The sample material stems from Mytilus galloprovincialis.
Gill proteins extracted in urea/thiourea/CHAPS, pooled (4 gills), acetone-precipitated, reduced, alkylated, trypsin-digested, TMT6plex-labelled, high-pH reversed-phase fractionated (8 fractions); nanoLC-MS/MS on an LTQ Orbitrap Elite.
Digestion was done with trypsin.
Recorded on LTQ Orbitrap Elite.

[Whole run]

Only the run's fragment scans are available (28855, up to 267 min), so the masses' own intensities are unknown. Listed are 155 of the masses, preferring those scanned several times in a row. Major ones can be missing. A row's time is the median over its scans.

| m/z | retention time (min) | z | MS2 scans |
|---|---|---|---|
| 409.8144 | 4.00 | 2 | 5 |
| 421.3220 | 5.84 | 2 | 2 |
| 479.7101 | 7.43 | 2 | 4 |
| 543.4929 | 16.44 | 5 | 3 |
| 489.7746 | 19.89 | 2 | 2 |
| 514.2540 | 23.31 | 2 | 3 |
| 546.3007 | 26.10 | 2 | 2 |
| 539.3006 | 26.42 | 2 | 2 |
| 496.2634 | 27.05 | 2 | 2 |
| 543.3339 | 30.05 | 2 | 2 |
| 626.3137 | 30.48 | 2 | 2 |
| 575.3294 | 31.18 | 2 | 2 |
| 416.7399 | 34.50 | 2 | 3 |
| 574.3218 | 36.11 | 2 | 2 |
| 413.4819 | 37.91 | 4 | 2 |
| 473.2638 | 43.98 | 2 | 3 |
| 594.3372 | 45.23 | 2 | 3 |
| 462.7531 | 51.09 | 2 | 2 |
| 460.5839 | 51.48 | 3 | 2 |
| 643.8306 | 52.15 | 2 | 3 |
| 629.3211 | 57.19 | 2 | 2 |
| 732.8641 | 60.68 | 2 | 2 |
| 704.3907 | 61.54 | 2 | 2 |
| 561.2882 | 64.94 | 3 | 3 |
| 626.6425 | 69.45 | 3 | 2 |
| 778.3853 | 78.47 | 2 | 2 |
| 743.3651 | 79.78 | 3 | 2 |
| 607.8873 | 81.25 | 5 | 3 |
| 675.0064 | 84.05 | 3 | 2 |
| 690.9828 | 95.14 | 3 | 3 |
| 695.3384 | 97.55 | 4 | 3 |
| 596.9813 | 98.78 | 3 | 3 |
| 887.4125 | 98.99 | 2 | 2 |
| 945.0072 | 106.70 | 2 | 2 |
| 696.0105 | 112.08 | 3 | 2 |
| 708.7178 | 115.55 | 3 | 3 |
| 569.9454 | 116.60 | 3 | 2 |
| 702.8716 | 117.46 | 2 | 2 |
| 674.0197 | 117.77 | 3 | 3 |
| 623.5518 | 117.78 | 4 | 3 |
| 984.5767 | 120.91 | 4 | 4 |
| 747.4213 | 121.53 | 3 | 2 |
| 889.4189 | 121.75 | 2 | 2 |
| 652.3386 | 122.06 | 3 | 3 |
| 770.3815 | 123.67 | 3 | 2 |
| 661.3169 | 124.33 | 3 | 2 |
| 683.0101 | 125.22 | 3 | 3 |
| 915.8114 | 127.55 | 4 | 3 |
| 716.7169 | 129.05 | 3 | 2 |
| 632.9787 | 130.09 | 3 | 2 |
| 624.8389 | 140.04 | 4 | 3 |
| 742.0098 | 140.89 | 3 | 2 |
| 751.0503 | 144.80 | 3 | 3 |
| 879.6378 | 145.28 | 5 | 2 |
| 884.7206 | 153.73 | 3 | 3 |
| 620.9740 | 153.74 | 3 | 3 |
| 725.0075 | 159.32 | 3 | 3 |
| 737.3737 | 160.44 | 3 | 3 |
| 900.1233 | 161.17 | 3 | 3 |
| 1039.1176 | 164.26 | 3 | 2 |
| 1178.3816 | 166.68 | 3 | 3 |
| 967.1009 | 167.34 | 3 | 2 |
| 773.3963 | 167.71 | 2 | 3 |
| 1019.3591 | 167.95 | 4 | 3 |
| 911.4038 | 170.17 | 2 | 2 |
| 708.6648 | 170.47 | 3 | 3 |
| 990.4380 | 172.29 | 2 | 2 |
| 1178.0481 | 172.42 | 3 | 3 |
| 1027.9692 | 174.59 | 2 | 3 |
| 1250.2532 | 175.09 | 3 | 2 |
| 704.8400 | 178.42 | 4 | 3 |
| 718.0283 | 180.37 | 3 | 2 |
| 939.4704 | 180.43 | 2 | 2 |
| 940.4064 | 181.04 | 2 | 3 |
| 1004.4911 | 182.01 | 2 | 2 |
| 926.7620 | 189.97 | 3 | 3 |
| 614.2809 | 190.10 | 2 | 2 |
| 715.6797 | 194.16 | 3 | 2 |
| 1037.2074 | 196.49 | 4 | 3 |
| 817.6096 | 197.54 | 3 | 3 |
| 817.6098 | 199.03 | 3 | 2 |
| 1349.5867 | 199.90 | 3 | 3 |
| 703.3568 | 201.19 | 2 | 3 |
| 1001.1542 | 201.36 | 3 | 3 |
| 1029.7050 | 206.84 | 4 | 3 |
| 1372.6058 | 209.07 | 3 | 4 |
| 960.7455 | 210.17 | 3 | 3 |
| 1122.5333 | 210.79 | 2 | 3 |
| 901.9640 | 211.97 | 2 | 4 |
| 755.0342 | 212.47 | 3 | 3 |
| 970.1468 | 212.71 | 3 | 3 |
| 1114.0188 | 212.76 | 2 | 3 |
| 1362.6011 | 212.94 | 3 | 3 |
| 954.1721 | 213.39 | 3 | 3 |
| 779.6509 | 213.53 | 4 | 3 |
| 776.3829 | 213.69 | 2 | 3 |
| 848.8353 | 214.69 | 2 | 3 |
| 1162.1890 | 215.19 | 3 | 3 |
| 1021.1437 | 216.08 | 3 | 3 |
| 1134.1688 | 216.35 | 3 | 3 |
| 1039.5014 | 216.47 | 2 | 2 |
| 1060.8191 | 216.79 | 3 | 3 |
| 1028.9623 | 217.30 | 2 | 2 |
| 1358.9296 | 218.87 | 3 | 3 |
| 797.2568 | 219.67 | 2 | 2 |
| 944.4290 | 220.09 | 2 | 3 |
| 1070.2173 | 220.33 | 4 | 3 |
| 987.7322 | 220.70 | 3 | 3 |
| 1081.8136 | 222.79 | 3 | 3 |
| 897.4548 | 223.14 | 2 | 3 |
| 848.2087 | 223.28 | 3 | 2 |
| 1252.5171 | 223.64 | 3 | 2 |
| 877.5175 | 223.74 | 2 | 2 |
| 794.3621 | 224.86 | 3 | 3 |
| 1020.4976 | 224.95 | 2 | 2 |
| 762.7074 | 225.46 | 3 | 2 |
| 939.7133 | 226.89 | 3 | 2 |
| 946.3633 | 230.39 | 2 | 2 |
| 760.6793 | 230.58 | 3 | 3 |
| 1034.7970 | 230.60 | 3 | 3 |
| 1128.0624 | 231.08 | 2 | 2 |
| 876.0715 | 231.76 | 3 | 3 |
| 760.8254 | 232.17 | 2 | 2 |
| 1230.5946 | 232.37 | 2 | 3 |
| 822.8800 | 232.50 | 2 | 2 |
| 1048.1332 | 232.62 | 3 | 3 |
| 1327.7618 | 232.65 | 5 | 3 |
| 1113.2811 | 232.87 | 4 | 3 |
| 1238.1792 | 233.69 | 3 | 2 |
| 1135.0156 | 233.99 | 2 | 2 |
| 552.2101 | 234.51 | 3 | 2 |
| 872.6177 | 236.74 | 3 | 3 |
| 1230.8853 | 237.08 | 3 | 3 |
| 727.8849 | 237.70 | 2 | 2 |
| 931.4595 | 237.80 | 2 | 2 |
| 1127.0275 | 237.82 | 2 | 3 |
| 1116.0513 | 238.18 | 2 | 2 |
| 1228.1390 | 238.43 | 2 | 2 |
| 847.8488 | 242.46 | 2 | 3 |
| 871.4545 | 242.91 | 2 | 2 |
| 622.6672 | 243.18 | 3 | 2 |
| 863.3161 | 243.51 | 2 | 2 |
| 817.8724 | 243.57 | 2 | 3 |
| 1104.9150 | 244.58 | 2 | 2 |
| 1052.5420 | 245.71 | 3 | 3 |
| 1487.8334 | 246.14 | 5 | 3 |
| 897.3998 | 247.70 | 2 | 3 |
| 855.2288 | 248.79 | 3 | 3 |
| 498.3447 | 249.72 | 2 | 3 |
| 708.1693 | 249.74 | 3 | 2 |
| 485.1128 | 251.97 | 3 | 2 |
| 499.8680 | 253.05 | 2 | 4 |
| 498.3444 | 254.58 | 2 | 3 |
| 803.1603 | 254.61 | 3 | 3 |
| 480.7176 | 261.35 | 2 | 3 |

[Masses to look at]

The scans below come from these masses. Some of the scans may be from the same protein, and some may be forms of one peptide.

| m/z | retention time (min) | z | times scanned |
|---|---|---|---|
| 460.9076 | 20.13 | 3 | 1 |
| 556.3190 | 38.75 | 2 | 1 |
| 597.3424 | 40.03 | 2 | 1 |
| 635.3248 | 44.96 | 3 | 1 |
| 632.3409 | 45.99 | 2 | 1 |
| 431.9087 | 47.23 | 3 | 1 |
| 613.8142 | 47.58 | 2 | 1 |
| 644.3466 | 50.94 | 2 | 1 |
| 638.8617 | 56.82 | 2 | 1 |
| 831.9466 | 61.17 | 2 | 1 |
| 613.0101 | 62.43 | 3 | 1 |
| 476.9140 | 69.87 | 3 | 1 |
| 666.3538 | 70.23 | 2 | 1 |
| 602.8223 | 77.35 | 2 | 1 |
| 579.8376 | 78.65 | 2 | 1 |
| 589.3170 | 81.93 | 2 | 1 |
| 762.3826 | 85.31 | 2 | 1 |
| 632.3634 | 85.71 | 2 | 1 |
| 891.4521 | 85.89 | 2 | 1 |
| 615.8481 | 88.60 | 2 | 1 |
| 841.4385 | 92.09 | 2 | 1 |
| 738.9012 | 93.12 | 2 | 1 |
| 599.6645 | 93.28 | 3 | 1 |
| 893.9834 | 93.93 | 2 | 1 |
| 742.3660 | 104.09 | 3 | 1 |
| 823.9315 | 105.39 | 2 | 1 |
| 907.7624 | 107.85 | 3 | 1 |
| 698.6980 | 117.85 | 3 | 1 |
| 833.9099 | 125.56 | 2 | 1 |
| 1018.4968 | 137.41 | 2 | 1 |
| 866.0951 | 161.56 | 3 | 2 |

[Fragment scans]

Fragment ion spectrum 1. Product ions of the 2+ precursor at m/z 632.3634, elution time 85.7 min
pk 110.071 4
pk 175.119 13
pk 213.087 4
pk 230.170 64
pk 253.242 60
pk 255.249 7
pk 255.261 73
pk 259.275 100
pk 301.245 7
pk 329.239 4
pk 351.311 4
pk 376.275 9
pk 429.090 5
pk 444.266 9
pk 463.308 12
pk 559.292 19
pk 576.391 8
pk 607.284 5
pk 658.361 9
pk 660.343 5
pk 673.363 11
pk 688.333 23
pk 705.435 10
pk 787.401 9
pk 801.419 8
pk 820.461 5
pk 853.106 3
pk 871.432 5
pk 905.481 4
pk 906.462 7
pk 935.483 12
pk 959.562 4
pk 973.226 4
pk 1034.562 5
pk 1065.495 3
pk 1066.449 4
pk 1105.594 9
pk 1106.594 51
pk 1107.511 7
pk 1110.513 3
Hits:
* (+229.16)-VDDEISK(+229.16): very high, 99%
From: C1q domain-containing protein (MGAL_10B042924, A0A8B6HHS6)
Assigned peaks:
230.170  cleaved tag
301.245  a1
329.239  b1
376.275  y1
444.266  b2
463.308  y2
559.292  b3
576.391  y3
660.343  a4
688.333  b4
705.435  y4
801.419  b5
820.461  y5
935.483  y6

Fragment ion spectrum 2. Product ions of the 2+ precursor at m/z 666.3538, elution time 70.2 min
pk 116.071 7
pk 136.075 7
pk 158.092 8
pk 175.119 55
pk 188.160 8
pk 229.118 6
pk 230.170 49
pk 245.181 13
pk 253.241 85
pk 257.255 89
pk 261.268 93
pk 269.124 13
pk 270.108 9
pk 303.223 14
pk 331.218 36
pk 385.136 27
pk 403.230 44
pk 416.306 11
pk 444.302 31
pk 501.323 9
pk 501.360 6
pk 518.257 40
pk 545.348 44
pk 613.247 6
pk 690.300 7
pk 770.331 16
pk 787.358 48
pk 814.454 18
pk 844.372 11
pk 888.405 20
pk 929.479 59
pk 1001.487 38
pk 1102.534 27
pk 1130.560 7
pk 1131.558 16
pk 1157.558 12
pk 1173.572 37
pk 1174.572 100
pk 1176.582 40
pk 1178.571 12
Hits:
* (+229.16)-TITPGDDVER: very high, 99%
From: CAP-Gly domain-containing protein (MGAL_10B088758, A0A8B6E8G8)
Assigned peaks:
158.092  y1-NH3
175.119  y1
229.118  int. VE
230.170  cleaved tag
270.108  int. PGD
303.223  a1
331.218  b1
385.136  int. PGDD
403.230  y3
416.306  a2
444.302  b2
518.257  y4
545.348  b3
613.247  int. PGDDVE
690.300  y6
770.331  y7-NH3
787.358  y7
814.454  b6
888.405  y8
929.479  b7
1001.487  y9

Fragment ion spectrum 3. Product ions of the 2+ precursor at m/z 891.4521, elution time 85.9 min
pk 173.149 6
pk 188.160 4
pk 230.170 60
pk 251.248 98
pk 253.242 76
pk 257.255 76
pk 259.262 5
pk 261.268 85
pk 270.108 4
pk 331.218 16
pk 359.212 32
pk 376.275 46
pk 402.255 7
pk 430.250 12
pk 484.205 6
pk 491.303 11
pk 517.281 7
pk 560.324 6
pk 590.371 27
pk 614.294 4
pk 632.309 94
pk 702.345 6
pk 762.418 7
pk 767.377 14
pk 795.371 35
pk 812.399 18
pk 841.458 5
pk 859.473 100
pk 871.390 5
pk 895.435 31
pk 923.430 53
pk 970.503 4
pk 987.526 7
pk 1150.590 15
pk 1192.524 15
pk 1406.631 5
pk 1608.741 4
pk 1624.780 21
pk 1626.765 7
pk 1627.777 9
Hits:
* (+229.16)-EASDYQPGDVDK(+229.16): very high, 99%
From: F-actin-capping protein subunit alpha (MGAL_10B035843, A0A8B6DYJ0)
Assigned peaks:
230.170  cleaved tag
270.108  int. PGD
331.218  a1
359.212  b1
376.275  y1
402.255  a2
430.250  b2
484.205  int. PGDVD
491.303  y2
517.281  b3
590.371  y3
614.294  b4-H2O
632.309  b4
762.418  y5
767.377  a5
795.371  b5
841.458  y6-H2O
859.473  y6
895.435  a6
923.430  b6
970.503  y7-NH3
987.526  y7
1150.590  y8
1192.524  b9
1406.631  b11

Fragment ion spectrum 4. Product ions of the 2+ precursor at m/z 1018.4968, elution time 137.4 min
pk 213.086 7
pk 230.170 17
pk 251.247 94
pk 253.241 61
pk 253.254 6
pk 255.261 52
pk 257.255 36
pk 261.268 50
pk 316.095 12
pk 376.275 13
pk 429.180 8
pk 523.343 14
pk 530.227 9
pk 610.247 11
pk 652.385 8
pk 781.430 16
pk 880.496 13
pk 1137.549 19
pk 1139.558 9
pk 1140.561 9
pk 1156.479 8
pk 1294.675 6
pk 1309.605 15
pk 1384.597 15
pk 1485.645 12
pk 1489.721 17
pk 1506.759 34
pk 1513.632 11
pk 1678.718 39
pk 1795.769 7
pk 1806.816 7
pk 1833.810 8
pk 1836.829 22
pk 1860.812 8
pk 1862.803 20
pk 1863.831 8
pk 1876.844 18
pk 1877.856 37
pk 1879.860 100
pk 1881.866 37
Hits:
* GPGMFFVYPC(+57.02)LDEFK(+229.16): low, 55%
From: Erythrocyte band 7 integral membrane protein (MGAL_10B090753, A0A8B6FBQ5), if the peptide is right
Assigned peaks:
230.170  cleaved tag
376.275  y1
523.343  y2
652.385  y3
880.496  y5
1384.597  b12
1485.645  a13
1513.632  b13

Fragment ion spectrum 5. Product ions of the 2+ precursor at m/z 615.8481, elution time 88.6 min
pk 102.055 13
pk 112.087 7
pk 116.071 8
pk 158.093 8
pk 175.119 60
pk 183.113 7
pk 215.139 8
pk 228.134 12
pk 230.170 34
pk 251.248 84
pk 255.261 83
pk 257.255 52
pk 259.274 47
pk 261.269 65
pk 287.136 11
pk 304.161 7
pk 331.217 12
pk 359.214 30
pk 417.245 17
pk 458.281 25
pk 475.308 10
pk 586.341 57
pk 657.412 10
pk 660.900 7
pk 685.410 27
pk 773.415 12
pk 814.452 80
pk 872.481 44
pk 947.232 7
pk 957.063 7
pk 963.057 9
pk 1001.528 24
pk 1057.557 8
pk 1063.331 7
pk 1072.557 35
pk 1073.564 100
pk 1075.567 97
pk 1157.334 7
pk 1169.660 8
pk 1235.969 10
Hits:
* (+229.16)-EVQVELER: very high, 99%
From: Uncharacterized protein (MGAL_10B073562, A0A8B6CQ38)
Assigned peaks:
102.055  imm E
112.087  imm R-NH3
158.093  y1-NH3
175.119  y1
230.170  cleaved tag
287.136  y2-NH3
304.161  y2
331.217  a1
359.214  b1
417.245  y3
458.281  b2
586.341  b3
657.412  a4
685.410  b4
773.415  y6
814.452  b5
872.481  y7

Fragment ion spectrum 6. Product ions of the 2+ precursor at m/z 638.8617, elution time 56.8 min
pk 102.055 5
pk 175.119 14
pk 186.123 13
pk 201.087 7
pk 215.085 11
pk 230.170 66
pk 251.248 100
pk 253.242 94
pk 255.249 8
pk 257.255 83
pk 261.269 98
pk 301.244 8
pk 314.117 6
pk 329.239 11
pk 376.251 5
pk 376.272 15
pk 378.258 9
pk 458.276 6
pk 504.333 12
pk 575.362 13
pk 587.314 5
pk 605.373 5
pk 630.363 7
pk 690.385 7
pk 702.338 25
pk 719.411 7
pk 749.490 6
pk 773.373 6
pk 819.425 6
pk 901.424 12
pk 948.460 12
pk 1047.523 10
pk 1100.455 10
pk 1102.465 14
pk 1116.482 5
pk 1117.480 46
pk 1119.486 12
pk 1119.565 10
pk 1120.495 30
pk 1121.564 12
Hits:
* (+229.16)-VEEDAQK(+229.16): high, 90%
From: Annexin (MGAL_10B044679, A0A8B6DAC4)
Assigned peaks:
102.055  imm E
301.244  a1
329.239  b1
376.272  y1
458.276  b2
504.333  y2
575.362  y3
587.314  b3
690.385  y4
702.338  b4
773.373  b5
819.425  y5
901.424  b6
948.460  y6

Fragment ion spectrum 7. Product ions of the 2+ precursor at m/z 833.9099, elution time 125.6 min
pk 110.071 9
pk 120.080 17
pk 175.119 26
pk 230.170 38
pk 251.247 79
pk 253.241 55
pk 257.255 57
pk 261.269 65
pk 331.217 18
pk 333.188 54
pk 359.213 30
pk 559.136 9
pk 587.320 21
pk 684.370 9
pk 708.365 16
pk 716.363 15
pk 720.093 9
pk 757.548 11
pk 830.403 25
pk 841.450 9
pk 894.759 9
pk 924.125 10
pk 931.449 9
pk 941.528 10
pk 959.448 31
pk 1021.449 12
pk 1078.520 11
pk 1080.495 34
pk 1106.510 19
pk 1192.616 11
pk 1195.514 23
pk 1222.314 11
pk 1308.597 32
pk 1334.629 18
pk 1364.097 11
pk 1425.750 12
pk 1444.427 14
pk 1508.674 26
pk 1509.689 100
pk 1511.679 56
Hits:
* (+229.16)-EIDENEFIDASR: very high, 99%
From: Catenin alpha-like (AM593_09230, A0A3L5TRQ9)
Assigned peaks:
120.080  imm F
175.119  y1
230.170  cleaved tag
331.217  a1
333.188  y3
359.213  b1
587.320  b3
708.365  y6
716.363  b4
830.403  b5
931.449  a6
959.448  b6
1078.520  a7
1080.495  y9
1106.510  b7
1195.514  y10
1308.597  y11
1334.629  b9

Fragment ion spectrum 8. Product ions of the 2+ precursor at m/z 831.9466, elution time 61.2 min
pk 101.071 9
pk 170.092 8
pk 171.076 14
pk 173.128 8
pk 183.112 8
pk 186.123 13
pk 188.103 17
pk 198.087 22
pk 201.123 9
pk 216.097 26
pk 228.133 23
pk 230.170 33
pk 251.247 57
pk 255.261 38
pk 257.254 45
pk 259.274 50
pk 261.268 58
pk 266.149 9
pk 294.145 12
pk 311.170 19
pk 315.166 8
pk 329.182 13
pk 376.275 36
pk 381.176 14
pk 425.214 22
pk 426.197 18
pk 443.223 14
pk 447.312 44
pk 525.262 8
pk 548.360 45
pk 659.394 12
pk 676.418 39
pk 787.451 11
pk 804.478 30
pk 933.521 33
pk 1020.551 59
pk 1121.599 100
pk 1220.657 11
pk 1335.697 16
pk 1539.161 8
Hits:
* QSLNVTSEQQTAK(+229.16): very high, 99%
From: F-actin-capping protein subunit alpha (MGAL_10B035843, A0A8B6DYJ0)
Assigned peaks:
101.071  a1
173.128  int. SL-CO
183.112  int. SL-H2O
188.103  a2
198.087  b2-H2O
201.123  int. SL
216.097  b2
228.133  int. LN
230.170  cleaved tag
311.170  b3-H2O
315.166  int. SLN
329.182  b3
376.275  y1
425.214  b4-H2O
426.197  b4-NH3
443.223  b4
447.312  y2
525.262  b5-NH3
548.360  y3
659.394  y4-NH3
676.418  y4
787.451  y5-NH3
804.478  y5
933.521  y6
1020.551  y7
1121.599  y8
1220.657  y9

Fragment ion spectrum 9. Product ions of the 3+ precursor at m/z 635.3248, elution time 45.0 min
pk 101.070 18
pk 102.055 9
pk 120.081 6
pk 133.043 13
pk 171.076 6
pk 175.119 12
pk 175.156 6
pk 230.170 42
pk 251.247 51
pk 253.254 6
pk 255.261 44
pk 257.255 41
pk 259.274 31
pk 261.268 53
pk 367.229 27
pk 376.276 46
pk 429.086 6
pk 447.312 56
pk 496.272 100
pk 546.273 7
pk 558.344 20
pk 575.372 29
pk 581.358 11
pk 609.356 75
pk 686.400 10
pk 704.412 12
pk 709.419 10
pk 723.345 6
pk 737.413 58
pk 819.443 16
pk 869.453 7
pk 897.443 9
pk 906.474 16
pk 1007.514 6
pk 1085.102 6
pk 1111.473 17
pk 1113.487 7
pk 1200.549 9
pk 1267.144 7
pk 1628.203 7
Hits:
* (+229.16)-HEIQC(+57.02)TSDEQAK(+229.16): very high, 99%
From: K Homology domain-containing protein (MGAL_10B007732, A0A8B6CAW3)
Assigned peaks:
101.070  imm Q
102.055  imm E
133.043  imm C(cam)
230.170  cleaved tag
367.229  b1
376.276  y1
447.312  y2
496.272  b2
558.344  y3-NH3
575.372  y3
581.358  a3
609.356  b3
686.400  y4-H2O
704.412  y4
709.419  a4
737.413  b4
819.443  y5
869.453  a5
897.443  b5
906.474  y6
1007.514  y7
1200.549  b8

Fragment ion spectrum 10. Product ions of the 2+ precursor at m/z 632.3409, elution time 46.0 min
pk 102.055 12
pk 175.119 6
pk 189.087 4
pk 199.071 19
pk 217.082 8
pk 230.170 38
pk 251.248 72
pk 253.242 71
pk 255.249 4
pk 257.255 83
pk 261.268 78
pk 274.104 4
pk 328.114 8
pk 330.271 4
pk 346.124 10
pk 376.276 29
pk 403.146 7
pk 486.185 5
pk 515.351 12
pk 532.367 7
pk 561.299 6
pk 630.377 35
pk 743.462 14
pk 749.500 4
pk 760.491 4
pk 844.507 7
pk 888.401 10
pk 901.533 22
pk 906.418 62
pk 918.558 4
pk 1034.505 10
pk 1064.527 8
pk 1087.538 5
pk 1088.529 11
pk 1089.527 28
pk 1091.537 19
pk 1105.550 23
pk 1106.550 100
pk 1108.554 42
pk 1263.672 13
Hits:
* (+42.01)-SSEGTIDRK(+229.16): very high, 99%
From: cAMP-regulated phosphoprotein 19 (MGAL_10B003371, A0A8B6DBX6)
Assigned peaks:
102.055  a1
189.087  a2
199.071  b2-H2O
217.082  b2
230.170  cleaved tag
274.104  int. SEG
328.114  b3-H2O
346.124  b3
376.276  y1
403.146  b4
486.185  b5-H2O
515.351  y2-NH3
630.377  y3-NH3
743.462  y4-NH3
760.491  y4
844.507  y5-NH3
888.401  b8
901.533  y6-NH3
918.558  y6
1263.672  precursor

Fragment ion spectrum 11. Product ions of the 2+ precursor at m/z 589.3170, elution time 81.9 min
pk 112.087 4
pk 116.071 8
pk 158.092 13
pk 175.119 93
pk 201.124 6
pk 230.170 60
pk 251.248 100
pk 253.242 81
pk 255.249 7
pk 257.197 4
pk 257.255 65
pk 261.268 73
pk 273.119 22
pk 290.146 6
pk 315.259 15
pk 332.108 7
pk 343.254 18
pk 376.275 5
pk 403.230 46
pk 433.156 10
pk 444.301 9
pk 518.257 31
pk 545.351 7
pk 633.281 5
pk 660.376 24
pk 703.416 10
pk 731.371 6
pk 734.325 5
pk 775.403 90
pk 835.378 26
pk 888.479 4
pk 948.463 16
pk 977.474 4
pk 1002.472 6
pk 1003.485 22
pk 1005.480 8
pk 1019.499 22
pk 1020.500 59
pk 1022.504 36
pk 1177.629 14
Hits:
* (+229.16)-LTTDDIDR: very high, 99%
From: EF-hand domain-containing protein (MGAL_10B008306, A0A8B6GEP1)
Assigned peaks:
112.087  imm R-NH3
158.092  y1-NH3
175.119  y1
230.170  cleaved tag
273.119  y2-NH3
290.146  y2
315.259  a1
332.108  int. TDD
343.254  b1
403.230  y3
433.156  int. TTDD
444.301  b2
518.257  y4
545.351  b3
633.281  y5
660.376  b4
734.325  y6
775.403  b5
835.378  y7
888.479  b6
1177.629  precursor

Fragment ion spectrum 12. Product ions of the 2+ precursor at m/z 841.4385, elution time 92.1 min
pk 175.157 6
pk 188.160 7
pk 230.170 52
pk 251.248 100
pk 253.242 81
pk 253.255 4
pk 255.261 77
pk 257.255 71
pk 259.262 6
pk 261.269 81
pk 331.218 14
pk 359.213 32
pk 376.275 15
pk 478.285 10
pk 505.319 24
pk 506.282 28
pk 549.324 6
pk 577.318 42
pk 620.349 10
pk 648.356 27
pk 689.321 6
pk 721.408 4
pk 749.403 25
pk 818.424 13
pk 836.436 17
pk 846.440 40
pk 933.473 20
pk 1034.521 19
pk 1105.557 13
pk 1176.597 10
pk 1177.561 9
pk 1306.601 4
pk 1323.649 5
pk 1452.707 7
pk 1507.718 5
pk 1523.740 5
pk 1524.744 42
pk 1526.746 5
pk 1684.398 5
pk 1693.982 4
Hits:
* (+229.16)-EFAATSPEDEK(+229.16): very high, 99%
From: Protein N-terminal asparagine amidohydrolase (MGAL_10B020285, A0A8B6F376)
Assigned peaks:
230.170  cleaved tag
331.218  a1
359.213  b1
376.275  y1
478.285  a2
505.319  y2
506.282  b2
549.324  a3
577.318  b3
620.349  y3
648.356  b4
721.408  a5
749.403  b5
818.424  b6-H2O
836.436  b6
846.440  y5
1034.521  y7
1105.557  y8
1176.597  y9
1177.561  b9
1306.601  b10

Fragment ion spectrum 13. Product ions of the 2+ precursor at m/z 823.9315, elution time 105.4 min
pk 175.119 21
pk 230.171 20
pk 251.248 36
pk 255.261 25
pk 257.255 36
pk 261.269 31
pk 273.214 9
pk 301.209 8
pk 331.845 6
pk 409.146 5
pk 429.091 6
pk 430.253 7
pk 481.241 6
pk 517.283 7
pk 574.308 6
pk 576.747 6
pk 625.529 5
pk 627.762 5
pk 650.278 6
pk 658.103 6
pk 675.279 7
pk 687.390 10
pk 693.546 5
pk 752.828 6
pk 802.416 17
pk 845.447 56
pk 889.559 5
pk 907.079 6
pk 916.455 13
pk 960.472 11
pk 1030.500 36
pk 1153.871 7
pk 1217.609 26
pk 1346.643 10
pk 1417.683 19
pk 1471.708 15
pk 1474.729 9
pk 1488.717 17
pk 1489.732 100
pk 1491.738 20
Hits:
* (+229.16)-AESGLDGGNLSLER: very high, 99%
From: Transglutaminase-like domain-containing protein (MGAL_10B060669, A0A8B6EUR9)
Assigned peaks:
175.119  y1
230.171  cleaved tag
273.214  a1
301.209  b1
430.253  b2
517.283  b3
574.308  b4
687.390  b5
802.416  b6
845.447  y8
916.455  b8
960.472  y9
1030.500  b9
1217.609  y12
1346.643  y13

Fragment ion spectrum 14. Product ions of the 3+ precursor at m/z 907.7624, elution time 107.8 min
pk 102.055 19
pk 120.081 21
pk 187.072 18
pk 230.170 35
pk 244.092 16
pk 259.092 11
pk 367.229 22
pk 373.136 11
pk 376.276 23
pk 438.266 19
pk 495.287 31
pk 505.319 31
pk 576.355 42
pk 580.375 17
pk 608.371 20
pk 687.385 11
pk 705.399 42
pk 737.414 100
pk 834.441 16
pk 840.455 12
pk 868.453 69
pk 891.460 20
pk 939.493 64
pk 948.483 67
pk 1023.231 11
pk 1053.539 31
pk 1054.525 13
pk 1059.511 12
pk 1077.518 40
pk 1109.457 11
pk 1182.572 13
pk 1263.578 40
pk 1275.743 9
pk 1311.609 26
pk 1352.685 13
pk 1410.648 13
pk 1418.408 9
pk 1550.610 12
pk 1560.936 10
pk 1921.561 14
Hits:
* (+229.16)-HAGIEMANEEFGEEGGEEAEK(+229.16): moderate, 75%
Assigned peaks:
102.055  imm E
120.081  imm F
187.072  int. GE
230.170  cleaved tag
244.092  int. NE
259.092  int. EE
367.229  b1
373.136  int. NEE
376.276  y1
438.266  b2
495.287  b3
505.319  y2
576.355  y3
580.375  a4
608.371  b4
687.385  y4-H2O
705.399  y4
737.414  b5
834.441  y5
840.455  a6
868.453  b6
891.460  y6
939.493  b7
948.483  y7
1053.539  b8
1059.511  y8-H2O
1077.518  y8
1182.572  b9
1263.578  y10
1311.609  b10
1410.648  y11

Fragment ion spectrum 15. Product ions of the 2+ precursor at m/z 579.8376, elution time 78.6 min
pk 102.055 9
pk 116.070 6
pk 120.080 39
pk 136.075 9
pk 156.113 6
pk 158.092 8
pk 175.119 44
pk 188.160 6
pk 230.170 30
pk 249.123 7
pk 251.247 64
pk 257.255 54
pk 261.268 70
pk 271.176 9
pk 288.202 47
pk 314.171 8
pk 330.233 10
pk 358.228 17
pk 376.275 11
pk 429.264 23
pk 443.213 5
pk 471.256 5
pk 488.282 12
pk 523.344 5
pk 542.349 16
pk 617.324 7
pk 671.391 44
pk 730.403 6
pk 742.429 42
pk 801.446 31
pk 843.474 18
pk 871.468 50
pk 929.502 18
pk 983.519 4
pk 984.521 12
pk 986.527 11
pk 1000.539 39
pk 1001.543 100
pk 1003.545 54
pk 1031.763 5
Hits:
* (+229.16)-QAIEAEIR: very high, 99%
From: Transitional endoplasmic reticulum ATPase (MGAL_10B073396, A0A8B6DJV9)
Assigned peaks:
102.055  imm E
158.092  y1-NH3
175.119  y1
230.170  cleaved tag
271.176  y2-NH3
288.202  y2
314.171  int. AIE
330.233  a1
358.228  b1
429.264  b2
443.213  int. IEAE
471.256  y4-NH3
488.282  y4
542.349  b3
617.324  y5
671.391  b4
730.403  y6
742.429  b5
801.446  y7
843.474  a6
871.468  b6

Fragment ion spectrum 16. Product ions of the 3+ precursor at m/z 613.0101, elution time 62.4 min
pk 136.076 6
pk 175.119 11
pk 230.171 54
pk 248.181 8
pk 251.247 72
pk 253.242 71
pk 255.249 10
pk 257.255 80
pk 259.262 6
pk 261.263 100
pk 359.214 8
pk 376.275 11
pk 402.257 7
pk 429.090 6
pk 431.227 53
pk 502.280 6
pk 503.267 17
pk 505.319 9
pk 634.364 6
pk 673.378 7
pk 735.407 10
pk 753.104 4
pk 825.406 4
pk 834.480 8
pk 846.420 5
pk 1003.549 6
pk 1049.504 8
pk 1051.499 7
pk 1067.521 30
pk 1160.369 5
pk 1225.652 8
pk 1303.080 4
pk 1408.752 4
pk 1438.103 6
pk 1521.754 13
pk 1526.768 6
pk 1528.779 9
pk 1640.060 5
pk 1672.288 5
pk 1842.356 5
Hits:
* (+229.16)-K(+229.16)EDGDVTEEK(+229.16): high, 90%
From: Endoplasmic reticulum transmembrane protein (MGAL_10B048611, A0A8B6F1A7)
Assigned peaks:
230.171  cleaved tag
376.275  y1
502.280  b5 2+
505.319  y2
634.364  y3
735.407  y4
834.480  y5
1003.549  b5

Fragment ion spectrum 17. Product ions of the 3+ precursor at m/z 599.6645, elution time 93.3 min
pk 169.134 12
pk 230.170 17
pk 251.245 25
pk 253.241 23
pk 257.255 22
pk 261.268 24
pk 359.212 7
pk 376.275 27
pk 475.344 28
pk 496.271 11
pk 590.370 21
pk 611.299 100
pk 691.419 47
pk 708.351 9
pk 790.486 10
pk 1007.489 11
Hits:
* (+229.16)-EHDPVAEVTDVK(+229.16): very high, 99%
From: Exportin-2 (MGAL_10B051738, A0A8B6FRK3)
Assigned peaks:
230.170  cleaved tag
359.212  b1
376.275  y1
475.344  y2
496.271  b2
590.370  y3
611.299  b3
691.419  y4
708.351  b4
790.486  y5
1007.489  b7

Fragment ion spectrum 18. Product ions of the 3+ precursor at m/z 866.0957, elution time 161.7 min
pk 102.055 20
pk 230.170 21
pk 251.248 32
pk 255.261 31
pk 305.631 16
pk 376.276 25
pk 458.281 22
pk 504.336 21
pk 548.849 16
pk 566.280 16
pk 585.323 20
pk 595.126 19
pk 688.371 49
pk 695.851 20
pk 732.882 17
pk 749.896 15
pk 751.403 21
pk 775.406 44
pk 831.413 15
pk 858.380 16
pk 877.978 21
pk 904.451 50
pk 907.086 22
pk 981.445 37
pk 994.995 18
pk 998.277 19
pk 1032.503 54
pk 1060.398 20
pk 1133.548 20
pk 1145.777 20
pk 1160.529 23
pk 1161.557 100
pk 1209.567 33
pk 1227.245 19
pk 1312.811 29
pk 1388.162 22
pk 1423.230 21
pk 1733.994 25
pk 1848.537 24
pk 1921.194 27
Hits:
* (+229.16)-IDTESEQELLDIDDC(+57.02)SQK(+229.16): very high, 99%
From: Ig-like domain-containing protein (MGAL_10B059468, A0A8B6BXG5)
Assigned peaks:
102.055  imm E
230.170  cleaved tag
376.276  y1
458.281  b2
504.336  y2
688.371  b4
751.403  y4
775.406  b5
904.451  b6
981.445  y6
1032.503  b7
1133.548  a8
1161.557  b8
1209.567  y8

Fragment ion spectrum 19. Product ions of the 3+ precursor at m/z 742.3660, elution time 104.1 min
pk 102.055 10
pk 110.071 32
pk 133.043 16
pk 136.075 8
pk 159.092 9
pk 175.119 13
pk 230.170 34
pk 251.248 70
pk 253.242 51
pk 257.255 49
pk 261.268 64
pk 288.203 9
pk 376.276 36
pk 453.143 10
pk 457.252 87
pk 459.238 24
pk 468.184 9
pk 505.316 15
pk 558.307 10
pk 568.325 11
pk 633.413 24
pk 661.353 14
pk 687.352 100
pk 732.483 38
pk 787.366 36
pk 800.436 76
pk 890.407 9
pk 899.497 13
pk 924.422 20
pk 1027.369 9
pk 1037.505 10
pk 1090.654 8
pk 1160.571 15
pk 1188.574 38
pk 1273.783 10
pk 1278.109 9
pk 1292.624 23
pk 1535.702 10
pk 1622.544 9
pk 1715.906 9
Hits:
* (+229.16)-NDVELVC(+57.02)EIHSQDPNAR: very high, 99%
From: Transglutaminase-like domain-containing protein (MGAL_10B060669, A0A8B6EUR9)
Assigned peaks:
102.055  imm E
110.071  imm H
133.043  imm C(cam)
175.119  y1
230.170  cleaved tag
457.252  y4
459.238  b2
468.184  int. HSQD
558.307  b3
687.352  b4
787.366  y7
800.436  b5
899.497  b6
924.422  y8
1037.505  y9
1188.574  b8

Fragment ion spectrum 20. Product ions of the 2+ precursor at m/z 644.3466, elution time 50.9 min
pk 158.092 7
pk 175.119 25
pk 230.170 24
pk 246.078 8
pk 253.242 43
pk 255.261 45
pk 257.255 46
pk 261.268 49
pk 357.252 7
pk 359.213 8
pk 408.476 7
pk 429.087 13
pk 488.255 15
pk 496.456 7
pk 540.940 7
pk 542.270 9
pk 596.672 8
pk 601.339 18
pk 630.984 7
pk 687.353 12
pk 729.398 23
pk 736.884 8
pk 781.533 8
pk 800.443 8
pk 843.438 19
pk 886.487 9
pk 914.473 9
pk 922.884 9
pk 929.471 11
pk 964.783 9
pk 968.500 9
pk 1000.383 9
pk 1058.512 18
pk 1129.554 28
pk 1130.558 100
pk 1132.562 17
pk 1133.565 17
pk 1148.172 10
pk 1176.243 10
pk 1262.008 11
Hits:
* (+229.16)-EELQNAAQR: very high, 99%
From: Transglutaminase-like domain-containing protein (MGAL_10B060669, A0A8B6EUR9)
Assigned peaks:
158.092  y1-NH3
175.119  y1
230.170  cleaved tag
359.213  b1
488.255  b2
542.270  y5-NH3
601.339  b3
687.353  y6
729.398  b4
800.443  y7
843.438  b5
886.487  a6
914.473  b6
929.471  y8

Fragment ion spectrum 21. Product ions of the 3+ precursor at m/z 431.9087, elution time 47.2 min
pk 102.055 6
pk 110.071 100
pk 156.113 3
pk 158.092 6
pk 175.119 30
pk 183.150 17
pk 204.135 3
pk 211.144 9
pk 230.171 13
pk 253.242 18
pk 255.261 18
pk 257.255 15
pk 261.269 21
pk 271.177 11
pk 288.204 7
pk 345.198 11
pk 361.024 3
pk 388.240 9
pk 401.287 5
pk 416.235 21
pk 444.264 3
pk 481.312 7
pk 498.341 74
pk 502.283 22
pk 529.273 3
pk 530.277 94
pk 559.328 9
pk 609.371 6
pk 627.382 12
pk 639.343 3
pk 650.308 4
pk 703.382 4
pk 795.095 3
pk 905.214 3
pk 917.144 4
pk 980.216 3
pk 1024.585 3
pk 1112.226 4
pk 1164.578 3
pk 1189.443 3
Hits:
* (+229.16)-DANHEPILR: very high, 99%
From: Phospholipid scramblase (MGAL_10B046166, A0A8B6F419)
Assigned peaks:
102.055  imm E
110.071  imm H
158.092  y1-NH3
175.119  y1
183.150  int. PI-CO
211.144  int. PI
230.171  cleaved tag
271.177  y2-NH3
288.204  y2
345.198  b1
388.240  a2
401.287  y3
416.235  b2
481.312  y4-NH3
498.341  y4
502.283  a3
530.277  b3
609.371  y5-H2O
627.382  y5
650.308  b4-NH3

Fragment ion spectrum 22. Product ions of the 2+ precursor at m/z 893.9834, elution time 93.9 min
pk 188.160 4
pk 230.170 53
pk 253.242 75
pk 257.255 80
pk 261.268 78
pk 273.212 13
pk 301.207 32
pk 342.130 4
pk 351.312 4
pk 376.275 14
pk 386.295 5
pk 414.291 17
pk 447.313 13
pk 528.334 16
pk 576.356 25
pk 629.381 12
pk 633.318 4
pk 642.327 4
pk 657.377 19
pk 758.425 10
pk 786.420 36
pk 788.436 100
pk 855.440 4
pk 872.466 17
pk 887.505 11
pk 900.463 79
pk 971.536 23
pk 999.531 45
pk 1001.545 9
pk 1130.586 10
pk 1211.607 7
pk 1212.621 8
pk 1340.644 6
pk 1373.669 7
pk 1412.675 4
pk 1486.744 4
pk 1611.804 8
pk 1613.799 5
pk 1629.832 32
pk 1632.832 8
Hits:
* (+229.16)-ALNEENVPDEAK(+229.16): very high, 99%
From: Actin-modulator (MGAL_10B002664, A0A8B6D0L8)
Assigned peaks:
230.170  cleaved tag
273.212  a1
301.207  b1
342.130  int. PDE
376.275  y1
386.295  a2
414.291  b2
447.313  y2
528.334  b3
576.356  y3
629.381  a4
657.377  b4
758.425  a5
786.420  b5
788.436  y5
872.466  a6
887.505  y6
900.463  b6
971.536  a7
999.531  b7
1001.545  y7
1130.586  y8
1211.607  b9
1212.621  b9 13C
1340.644  b10
1373.669  y10

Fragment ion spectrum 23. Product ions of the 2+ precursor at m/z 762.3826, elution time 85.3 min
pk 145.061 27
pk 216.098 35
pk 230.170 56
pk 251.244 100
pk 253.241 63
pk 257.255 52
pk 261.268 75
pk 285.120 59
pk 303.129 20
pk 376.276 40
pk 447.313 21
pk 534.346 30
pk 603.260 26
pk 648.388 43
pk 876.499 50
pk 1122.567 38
Hits:
* SGASVDMIDNSAK(+229.16): very high, 99%
From: Uncharacterized protein (MGAL_10B005399, A0A8B6FD06)
Assigned peaks:
145.061  b2
216.098  b3
230.170  cleaved tag
285.120  b4-H2O
303.129  b4
376.276  y1
447.313  y2
534.346  y3
648.388  y4
876.499  y6
1122.567  y8

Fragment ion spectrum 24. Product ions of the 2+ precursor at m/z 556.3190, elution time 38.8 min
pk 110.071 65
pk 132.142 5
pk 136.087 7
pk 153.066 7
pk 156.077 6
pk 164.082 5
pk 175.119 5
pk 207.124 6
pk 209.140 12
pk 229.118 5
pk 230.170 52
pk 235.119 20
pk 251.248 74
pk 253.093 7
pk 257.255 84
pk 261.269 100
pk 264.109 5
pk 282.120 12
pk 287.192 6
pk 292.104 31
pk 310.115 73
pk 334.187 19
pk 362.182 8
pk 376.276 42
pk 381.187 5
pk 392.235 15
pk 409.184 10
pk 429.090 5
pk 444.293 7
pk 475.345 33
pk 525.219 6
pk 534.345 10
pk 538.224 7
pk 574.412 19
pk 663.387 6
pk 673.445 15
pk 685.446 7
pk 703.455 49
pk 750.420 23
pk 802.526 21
Hits:
* GDHVEVVK(+229.16): very high, 99%
From: Putative C1q domain containing protein MgC1q6 (MgC1q6, F0V443)
Assigned peaks:
110.071  imm H
229.118  int. VE
230.170  cleaved tag
253.093  int. DH
282.120  a3
292.104  b3-H2O
310.115  b3
376.276  y1
381.187  a4
409.184  b4
475.345  y2
538.224  b5
574.412  y3
685.446  y4-H2O
703.455  y4
802.526  y5

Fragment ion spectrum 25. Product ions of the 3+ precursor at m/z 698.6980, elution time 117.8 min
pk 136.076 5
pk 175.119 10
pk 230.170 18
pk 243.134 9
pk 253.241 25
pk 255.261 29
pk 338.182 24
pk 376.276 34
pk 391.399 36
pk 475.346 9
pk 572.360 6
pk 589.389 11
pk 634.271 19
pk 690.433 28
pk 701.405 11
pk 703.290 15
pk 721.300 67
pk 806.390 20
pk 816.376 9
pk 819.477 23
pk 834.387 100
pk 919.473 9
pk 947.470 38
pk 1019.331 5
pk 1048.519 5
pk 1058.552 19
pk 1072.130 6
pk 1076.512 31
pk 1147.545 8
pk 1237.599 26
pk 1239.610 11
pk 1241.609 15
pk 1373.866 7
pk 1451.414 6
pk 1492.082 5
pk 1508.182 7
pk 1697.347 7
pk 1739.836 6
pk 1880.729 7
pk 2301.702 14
Hits:
* (+229.16)-C(+57.02)EDSLLEAQETNVK(+229.16): very high, 99%
From: Uncharacterized protein (MGAL_10B005399, A0A8B6FD06)
Assigned peaks:
230.170  cleaved tag
243.134  int. LE
376.276  y1
475.346  y2
572.360  y3-NH3
589.389  y3
634.271  b3
690.433  y4
703.290  b4-H2O
721.300  b4
806.390  a5
816.376  b5-H2O
819.477  y5
834.387  b5
919.473  a6
947.470  b6
1048.519  a7
1076.512  b7
1147.545  b8

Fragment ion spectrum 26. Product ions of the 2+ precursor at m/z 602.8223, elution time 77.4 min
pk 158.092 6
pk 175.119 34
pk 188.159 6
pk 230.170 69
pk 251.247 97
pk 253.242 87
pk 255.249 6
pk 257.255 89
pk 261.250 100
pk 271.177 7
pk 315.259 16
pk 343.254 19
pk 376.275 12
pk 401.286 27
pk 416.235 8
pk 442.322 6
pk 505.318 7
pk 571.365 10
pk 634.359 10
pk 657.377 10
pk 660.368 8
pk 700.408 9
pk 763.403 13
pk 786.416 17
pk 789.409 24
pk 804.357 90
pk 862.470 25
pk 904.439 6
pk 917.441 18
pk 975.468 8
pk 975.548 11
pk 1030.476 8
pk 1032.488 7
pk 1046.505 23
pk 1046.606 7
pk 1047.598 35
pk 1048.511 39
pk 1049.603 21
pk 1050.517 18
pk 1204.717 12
Hits:
* (+229.16)-ADEGSDLIR: very high, 99%
From: K Homology domain-containing protein (MGAL_10B007732, A0A8B6CAW3)
Assigned peaks:
158.092  y1-NH3
175.119  y1
230.170  cleaved tag
271.177  y2-NH3
401.286  y3
416.235  b2
660.368  y6
789.409  y7
804.357  b6
904.439  y8
917.441  b7

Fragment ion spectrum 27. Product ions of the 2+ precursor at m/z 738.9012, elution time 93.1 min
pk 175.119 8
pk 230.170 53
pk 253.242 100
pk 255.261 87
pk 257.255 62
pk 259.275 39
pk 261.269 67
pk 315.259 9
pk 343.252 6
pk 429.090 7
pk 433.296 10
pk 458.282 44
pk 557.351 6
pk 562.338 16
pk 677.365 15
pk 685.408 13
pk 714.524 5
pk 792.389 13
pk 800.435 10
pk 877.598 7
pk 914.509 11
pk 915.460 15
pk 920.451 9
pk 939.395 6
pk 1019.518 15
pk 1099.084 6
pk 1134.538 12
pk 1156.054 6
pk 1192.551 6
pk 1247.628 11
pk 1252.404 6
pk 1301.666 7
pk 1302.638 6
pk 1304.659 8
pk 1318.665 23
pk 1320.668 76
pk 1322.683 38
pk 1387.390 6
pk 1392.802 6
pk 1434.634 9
Hits:
* (+229.16)-LDVQDDEGK(+229.16): very high, 99%
From: Uncharacterized protein (MGAL_10B005399, A0A8B6FD06)
Assigned peaks:
230.170  cleaved tag
315.259  a1
343.252  b1
433.296  y2
458.282  b2
557.351  b3
562.338  y3
677.365  y4
685.408  b4
792.389  y5
800.435  b5
915.460  b6
920.451  y6
1019.518  y7
1134.538  y8

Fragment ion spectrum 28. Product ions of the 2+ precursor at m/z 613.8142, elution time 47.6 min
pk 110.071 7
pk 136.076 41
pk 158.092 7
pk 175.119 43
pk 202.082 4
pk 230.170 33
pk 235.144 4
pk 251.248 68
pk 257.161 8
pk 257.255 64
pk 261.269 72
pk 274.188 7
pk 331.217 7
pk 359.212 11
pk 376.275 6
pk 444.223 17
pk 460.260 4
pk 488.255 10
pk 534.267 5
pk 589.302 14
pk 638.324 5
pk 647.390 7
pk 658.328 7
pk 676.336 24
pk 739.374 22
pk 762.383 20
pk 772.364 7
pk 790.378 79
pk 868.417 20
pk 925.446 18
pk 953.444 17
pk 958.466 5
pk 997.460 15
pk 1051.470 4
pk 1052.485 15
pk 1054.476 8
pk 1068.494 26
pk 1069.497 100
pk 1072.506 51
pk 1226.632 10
Hits:
* (+229.16)-EETSNYVR: very high, 99%
From: Importin N-terminal domain-containing protein (MGAL_10B008018, A0A8B6EVV6)
Assigned peaks:
136.076  imm Y
158.092  y1-NH3
175.119  y1
230.170  cleaved tag
257.161  y2-NH3
274.188  y2
331.217  a1
359.212  b1
460.260  a2
488.255  b2
534.267  y4-NH3
589.302  b3
638.324  y5
658.328  b4-H2O
676.336  b4
739.374  y6
762.383  a5
772.364  b5-H2O
790.378  b5
868.417  y7
925.446  a6
953.444  b6

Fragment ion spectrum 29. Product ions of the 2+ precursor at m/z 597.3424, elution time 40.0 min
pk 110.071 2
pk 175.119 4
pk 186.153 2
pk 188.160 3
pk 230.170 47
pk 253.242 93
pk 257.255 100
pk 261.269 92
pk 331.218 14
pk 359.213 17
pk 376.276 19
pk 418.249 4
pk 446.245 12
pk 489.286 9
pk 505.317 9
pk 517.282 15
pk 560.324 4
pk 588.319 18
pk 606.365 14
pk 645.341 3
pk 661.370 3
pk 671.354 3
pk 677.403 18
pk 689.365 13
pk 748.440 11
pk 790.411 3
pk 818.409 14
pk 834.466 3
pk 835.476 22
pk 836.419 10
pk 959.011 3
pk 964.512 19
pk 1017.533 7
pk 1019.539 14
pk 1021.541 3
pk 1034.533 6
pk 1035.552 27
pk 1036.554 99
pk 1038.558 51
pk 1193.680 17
Hits:
* (+229.16)-ESAATEK(+229.16): very high, 99%
From: Actin-modulator (MGAL_10B002664, A0A8B6D0L8)
Assigned peaks:
230.170  cleaved tag
331.218  a1
359.213  b1
376.276  y1
418.249  a2
446.245  b2
489.286  a3
505.317  y2
517.282  b3
560.324  a4
588.319  b4
606.365  y3
661.370  a5
671.354  b5-H2O
677.403  y4
689.365  b5
748.440  y5
790.411  a6
818.409  b6
835.476  y6
1193.680  precursor

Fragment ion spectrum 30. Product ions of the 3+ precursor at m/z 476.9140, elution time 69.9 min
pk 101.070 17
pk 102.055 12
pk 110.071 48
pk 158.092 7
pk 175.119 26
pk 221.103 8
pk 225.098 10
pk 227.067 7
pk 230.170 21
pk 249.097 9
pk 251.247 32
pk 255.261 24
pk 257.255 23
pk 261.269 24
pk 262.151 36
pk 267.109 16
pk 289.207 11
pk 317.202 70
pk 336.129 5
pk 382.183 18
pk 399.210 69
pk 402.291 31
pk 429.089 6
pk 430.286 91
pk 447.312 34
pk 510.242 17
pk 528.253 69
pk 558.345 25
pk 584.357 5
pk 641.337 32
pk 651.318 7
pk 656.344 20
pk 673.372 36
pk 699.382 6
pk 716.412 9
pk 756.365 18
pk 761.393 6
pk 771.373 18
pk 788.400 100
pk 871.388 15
Hits:
* (+229.16)-SLQDDLEHSR: very high, 99%
From: CAP-Gly domain-containing protein (MGAL_10B088758, A0A8B6E8G8)
Assigned peaks:
101.070  imm Q
102.055  imm E
110.071  imm H
158.092  y1-NH3
175.119  y1
225.098  int. HS
230.170  cleaved tag
249.097  int. EH-H2O
262.151  y2
267.109  int. EH
289.207  a1
317.202  b1
382.183  y3-NH3
399.210  y3
402.291  a2
430.286  b2
510.242  y4-H2O
528.253  y4
558.345  b3
641.337  y5
656.344  b4-NH3
673.372  b4
756.365  y6
771.373  b5-NH3
788.400  b5
871.388  y7

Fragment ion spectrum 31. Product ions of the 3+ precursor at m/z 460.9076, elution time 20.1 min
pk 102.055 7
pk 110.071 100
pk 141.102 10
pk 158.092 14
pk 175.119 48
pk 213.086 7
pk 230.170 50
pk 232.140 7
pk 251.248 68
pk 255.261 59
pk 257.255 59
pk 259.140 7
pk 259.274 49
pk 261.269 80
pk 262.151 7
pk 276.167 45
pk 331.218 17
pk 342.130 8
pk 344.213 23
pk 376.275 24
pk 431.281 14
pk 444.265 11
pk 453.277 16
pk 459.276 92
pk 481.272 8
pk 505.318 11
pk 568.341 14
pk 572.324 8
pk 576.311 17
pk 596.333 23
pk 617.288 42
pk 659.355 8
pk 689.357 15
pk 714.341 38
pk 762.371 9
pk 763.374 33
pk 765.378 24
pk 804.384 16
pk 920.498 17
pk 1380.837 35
Hits:
* (+229.16)-TQHAPPEDTR: very high, 99%
From: Protein fantom (MGAL_10B072550, A0A8B6C3X4)
Assigned peaks:
102.055  imm E
110.071  imm H
158.092  y1-NH3
175.119  y1
230.170  cleaved tag
259.140  y2-NH3
276.167  y2
331.218  b1
342.130  int. PED
431.281  a2
459.276  b2
568.341  a3
596.333  b3
617.288  y5
714.341  y6

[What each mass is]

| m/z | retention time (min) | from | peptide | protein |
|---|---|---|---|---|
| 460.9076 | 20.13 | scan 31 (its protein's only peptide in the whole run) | (+229.16)-TQHAPPEDTR | Protein fantom (A0A8B6C3X4) (rests on one peptide) |
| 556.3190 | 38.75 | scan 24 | GDHVEVVK(+229.16) | MgC1q6 |
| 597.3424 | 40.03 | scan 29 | (+229.16)-ESAATEK(+229.16) | Actin-modulator (A0A8B6D0L8) |
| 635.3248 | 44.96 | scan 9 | (+229.16)-HEIQC(+57.02)TSDEQAK(+229.16) | K Homology domain-containing protein (A0A8B6CAW3) |
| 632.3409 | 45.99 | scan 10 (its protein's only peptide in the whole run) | (+42.01)-SSEGTIDRK(+229.16) | cAMP-regulated phosphoprotein 19 (A0A8B6DBX6) (rests on one peptide) |
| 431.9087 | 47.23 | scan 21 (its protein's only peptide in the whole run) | (+229.16)-DANHEPILR | Phospholipid scramblase (A0A8B6F419) (rests on one peptide) |
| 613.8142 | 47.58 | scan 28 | (+229.16)-EETSNYVR | Importin N-terminal domain-containing protein (A0A8B6EVV6) |
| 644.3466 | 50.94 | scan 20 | (+229.16)-EELQNAAQR | Transglutaminase-like domain-containing protein (A0A8B6EUR9) |
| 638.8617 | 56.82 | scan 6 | (+229.16)-VEEDAQK(+229.16) | Annexin (A0A8B6DAC4) |
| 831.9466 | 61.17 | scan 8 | QSLNVTSEQQTAK(+229.16) | F-actin-capping protein subunit alpha (A0A8B6DYJ0) |
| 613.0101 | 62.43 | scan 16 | (+229.16)-K(+229.16)EDGDVTEEK(+229.16) | Endoplasmic reticulum transmembrane protein (A0A8B6F1A7) |
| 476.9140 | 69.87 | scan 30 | (+229.16)-SLQDDLEHSR | CAP-Gly domain-containing protein (A0A8B6E8G8) |
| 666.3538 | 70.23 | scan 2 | (+229.16)-TITPGDDVER | CAP-Gly domain-containing protein (A0A8B6E8G8) |
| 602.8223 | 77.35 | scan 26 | (+229.16)-ADEGSDLIR | K Homology domain-containing protein (A0A8B6CAW3) |
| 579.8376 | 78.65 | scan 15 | (+229.16)-QAIEAEIR | Transitional endoplasmic reticulum ATPase (A0A8B6DJV9) |
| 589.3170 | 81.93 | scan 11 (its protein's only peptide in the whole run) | (+229.16)-LTTDDIDR | EF-hand domain-containing protein (A0A8B6GEP1) (rests on one peptide) |
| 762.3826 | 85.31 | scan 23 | SGASVDMIDNSAK(+229.16) | Uncharacterized protein (A0A8B6FD06) |
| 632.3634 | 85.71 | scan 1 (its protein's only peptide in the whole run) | (+229.16)-VDDEISK(+229.16) | C1q domain-containing protein (A0A8B6HHS6) (rests on one peptide) |
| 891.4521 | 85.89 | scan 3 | (+229.16)-EASDYQPGDVDK(+229.16) | F-actin-capping protein subunit alpha (A0A8B6DYJ0) |
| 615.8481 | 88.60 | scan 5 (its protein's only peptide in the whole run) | (+229.16)-EVQVELER | Uncharacterized protein (A0A8B6CQ38) (rests on one peptide) |
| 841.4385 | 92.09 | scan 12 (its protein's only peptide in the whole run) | (+229.16)-EFAATSPEDEK(+229.16) | Protein N-terminal asparagine amidohydrolase (A0A8B6F376) (rests on one peptide) |
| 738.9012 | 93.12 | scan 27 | (+229.16)-LDVQDDEGK(+229.16) | Uncharacterized protein (A0A8B6FD06) |
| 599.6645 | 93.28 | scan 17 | (+229.16)-EHDPVAEVTDVK(+229.16) | Exportin-2 (A0A8B6FRK3) |
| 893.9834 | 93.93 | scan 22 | (+229.16)-ALNEENVPDEAK(+229.16) | Actin-modulator (A0A8B6D0L8) |
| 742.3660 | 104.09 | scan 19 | (+229.16)-NDVELVC(+57.02)EIHSQDPNAR | Transglutaminase-like domain-containing protein (A0A8B6EUR9) |
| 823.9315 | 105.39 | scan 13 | (+229.16)-AESGLDGGNLSLER | Transglutaminase-like domain-containing protein (A0A8B6EUR9) |
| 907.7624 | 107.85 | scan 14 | (+229.16)-HAGIEMANEEFGEEGGEEAEK(+229.16) (uncertain) | - |
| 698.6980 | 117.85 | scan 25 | (+229.16)-C(+57.02)EDSLLEAQETNVK(+229.16) | Uncharacterized protein (A0A8B6FD06) |
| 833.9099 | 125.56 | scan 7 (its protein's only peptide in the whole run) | (+229.16)-EIDENEFIDASR | Catenin alpha-like (A0A3L5TRQ9) (rests on one peptide) |
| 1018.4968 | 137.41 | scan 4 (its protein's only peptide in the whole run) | GPGMFFVYPC(+57.02)LDEFK(+229.16) (uncertain) | Erythrocyte band 7 integral membrane protein (A0A8B6FBQ5), if the peptide is right (rests on one peptide) |
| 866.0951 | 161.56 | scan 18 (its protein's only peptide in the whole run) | (+229.16)-IDTESEQELLDIDDC(+57.02)SQK(+229.16) | Ig-like domain-containing protein (A0A8B6BXG5) (rests on one peptide) |

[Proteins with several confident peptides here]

- Scans 2 and 30: 2 peptides of CAP-Gly domain-containing protein (MGAL_10B088758, A0A8B6E8G8). These scans cover residues 791-800 and 849-858 of its 1690 residues.
- Scans 3 and 8: 2 peptides of F-actin-capping protein subunit alpha (MGAL_10B035843, A0A8B6DYJ0). These scans cover residues 93-104 and 205-217 of its 279 residues.
- Scans 9 and 26: 2 peptides of K Homology domain-containing protein (MGAL_10B007732, A0A8B6CAW3). These scans cover residues 179-187 and 200-211 of its 1268 residues.
- Scans 13, 19 and 20: 3 peptides of Transglutaminase-like domain-containing protein (MGAL_10B060669, A0A8B6EUR9). These scans cover residues 340-353, 576-592 and 845-853 of its 1035 residues.
- Scans 22 and 29: 2 peptides of Actin-modulator (MGAL_10B002664, A0A8B6D0L8). These scans cover residues 31-37 and 254-265 of its 367 residues.
- Scans 23, 25 and 27: 3 peptides of Uncharacterized protein (MGAL_10B005399, A0A8B6FD06). These scans cover residues 58-71, 391-399 and 420-432 of its 596 residues.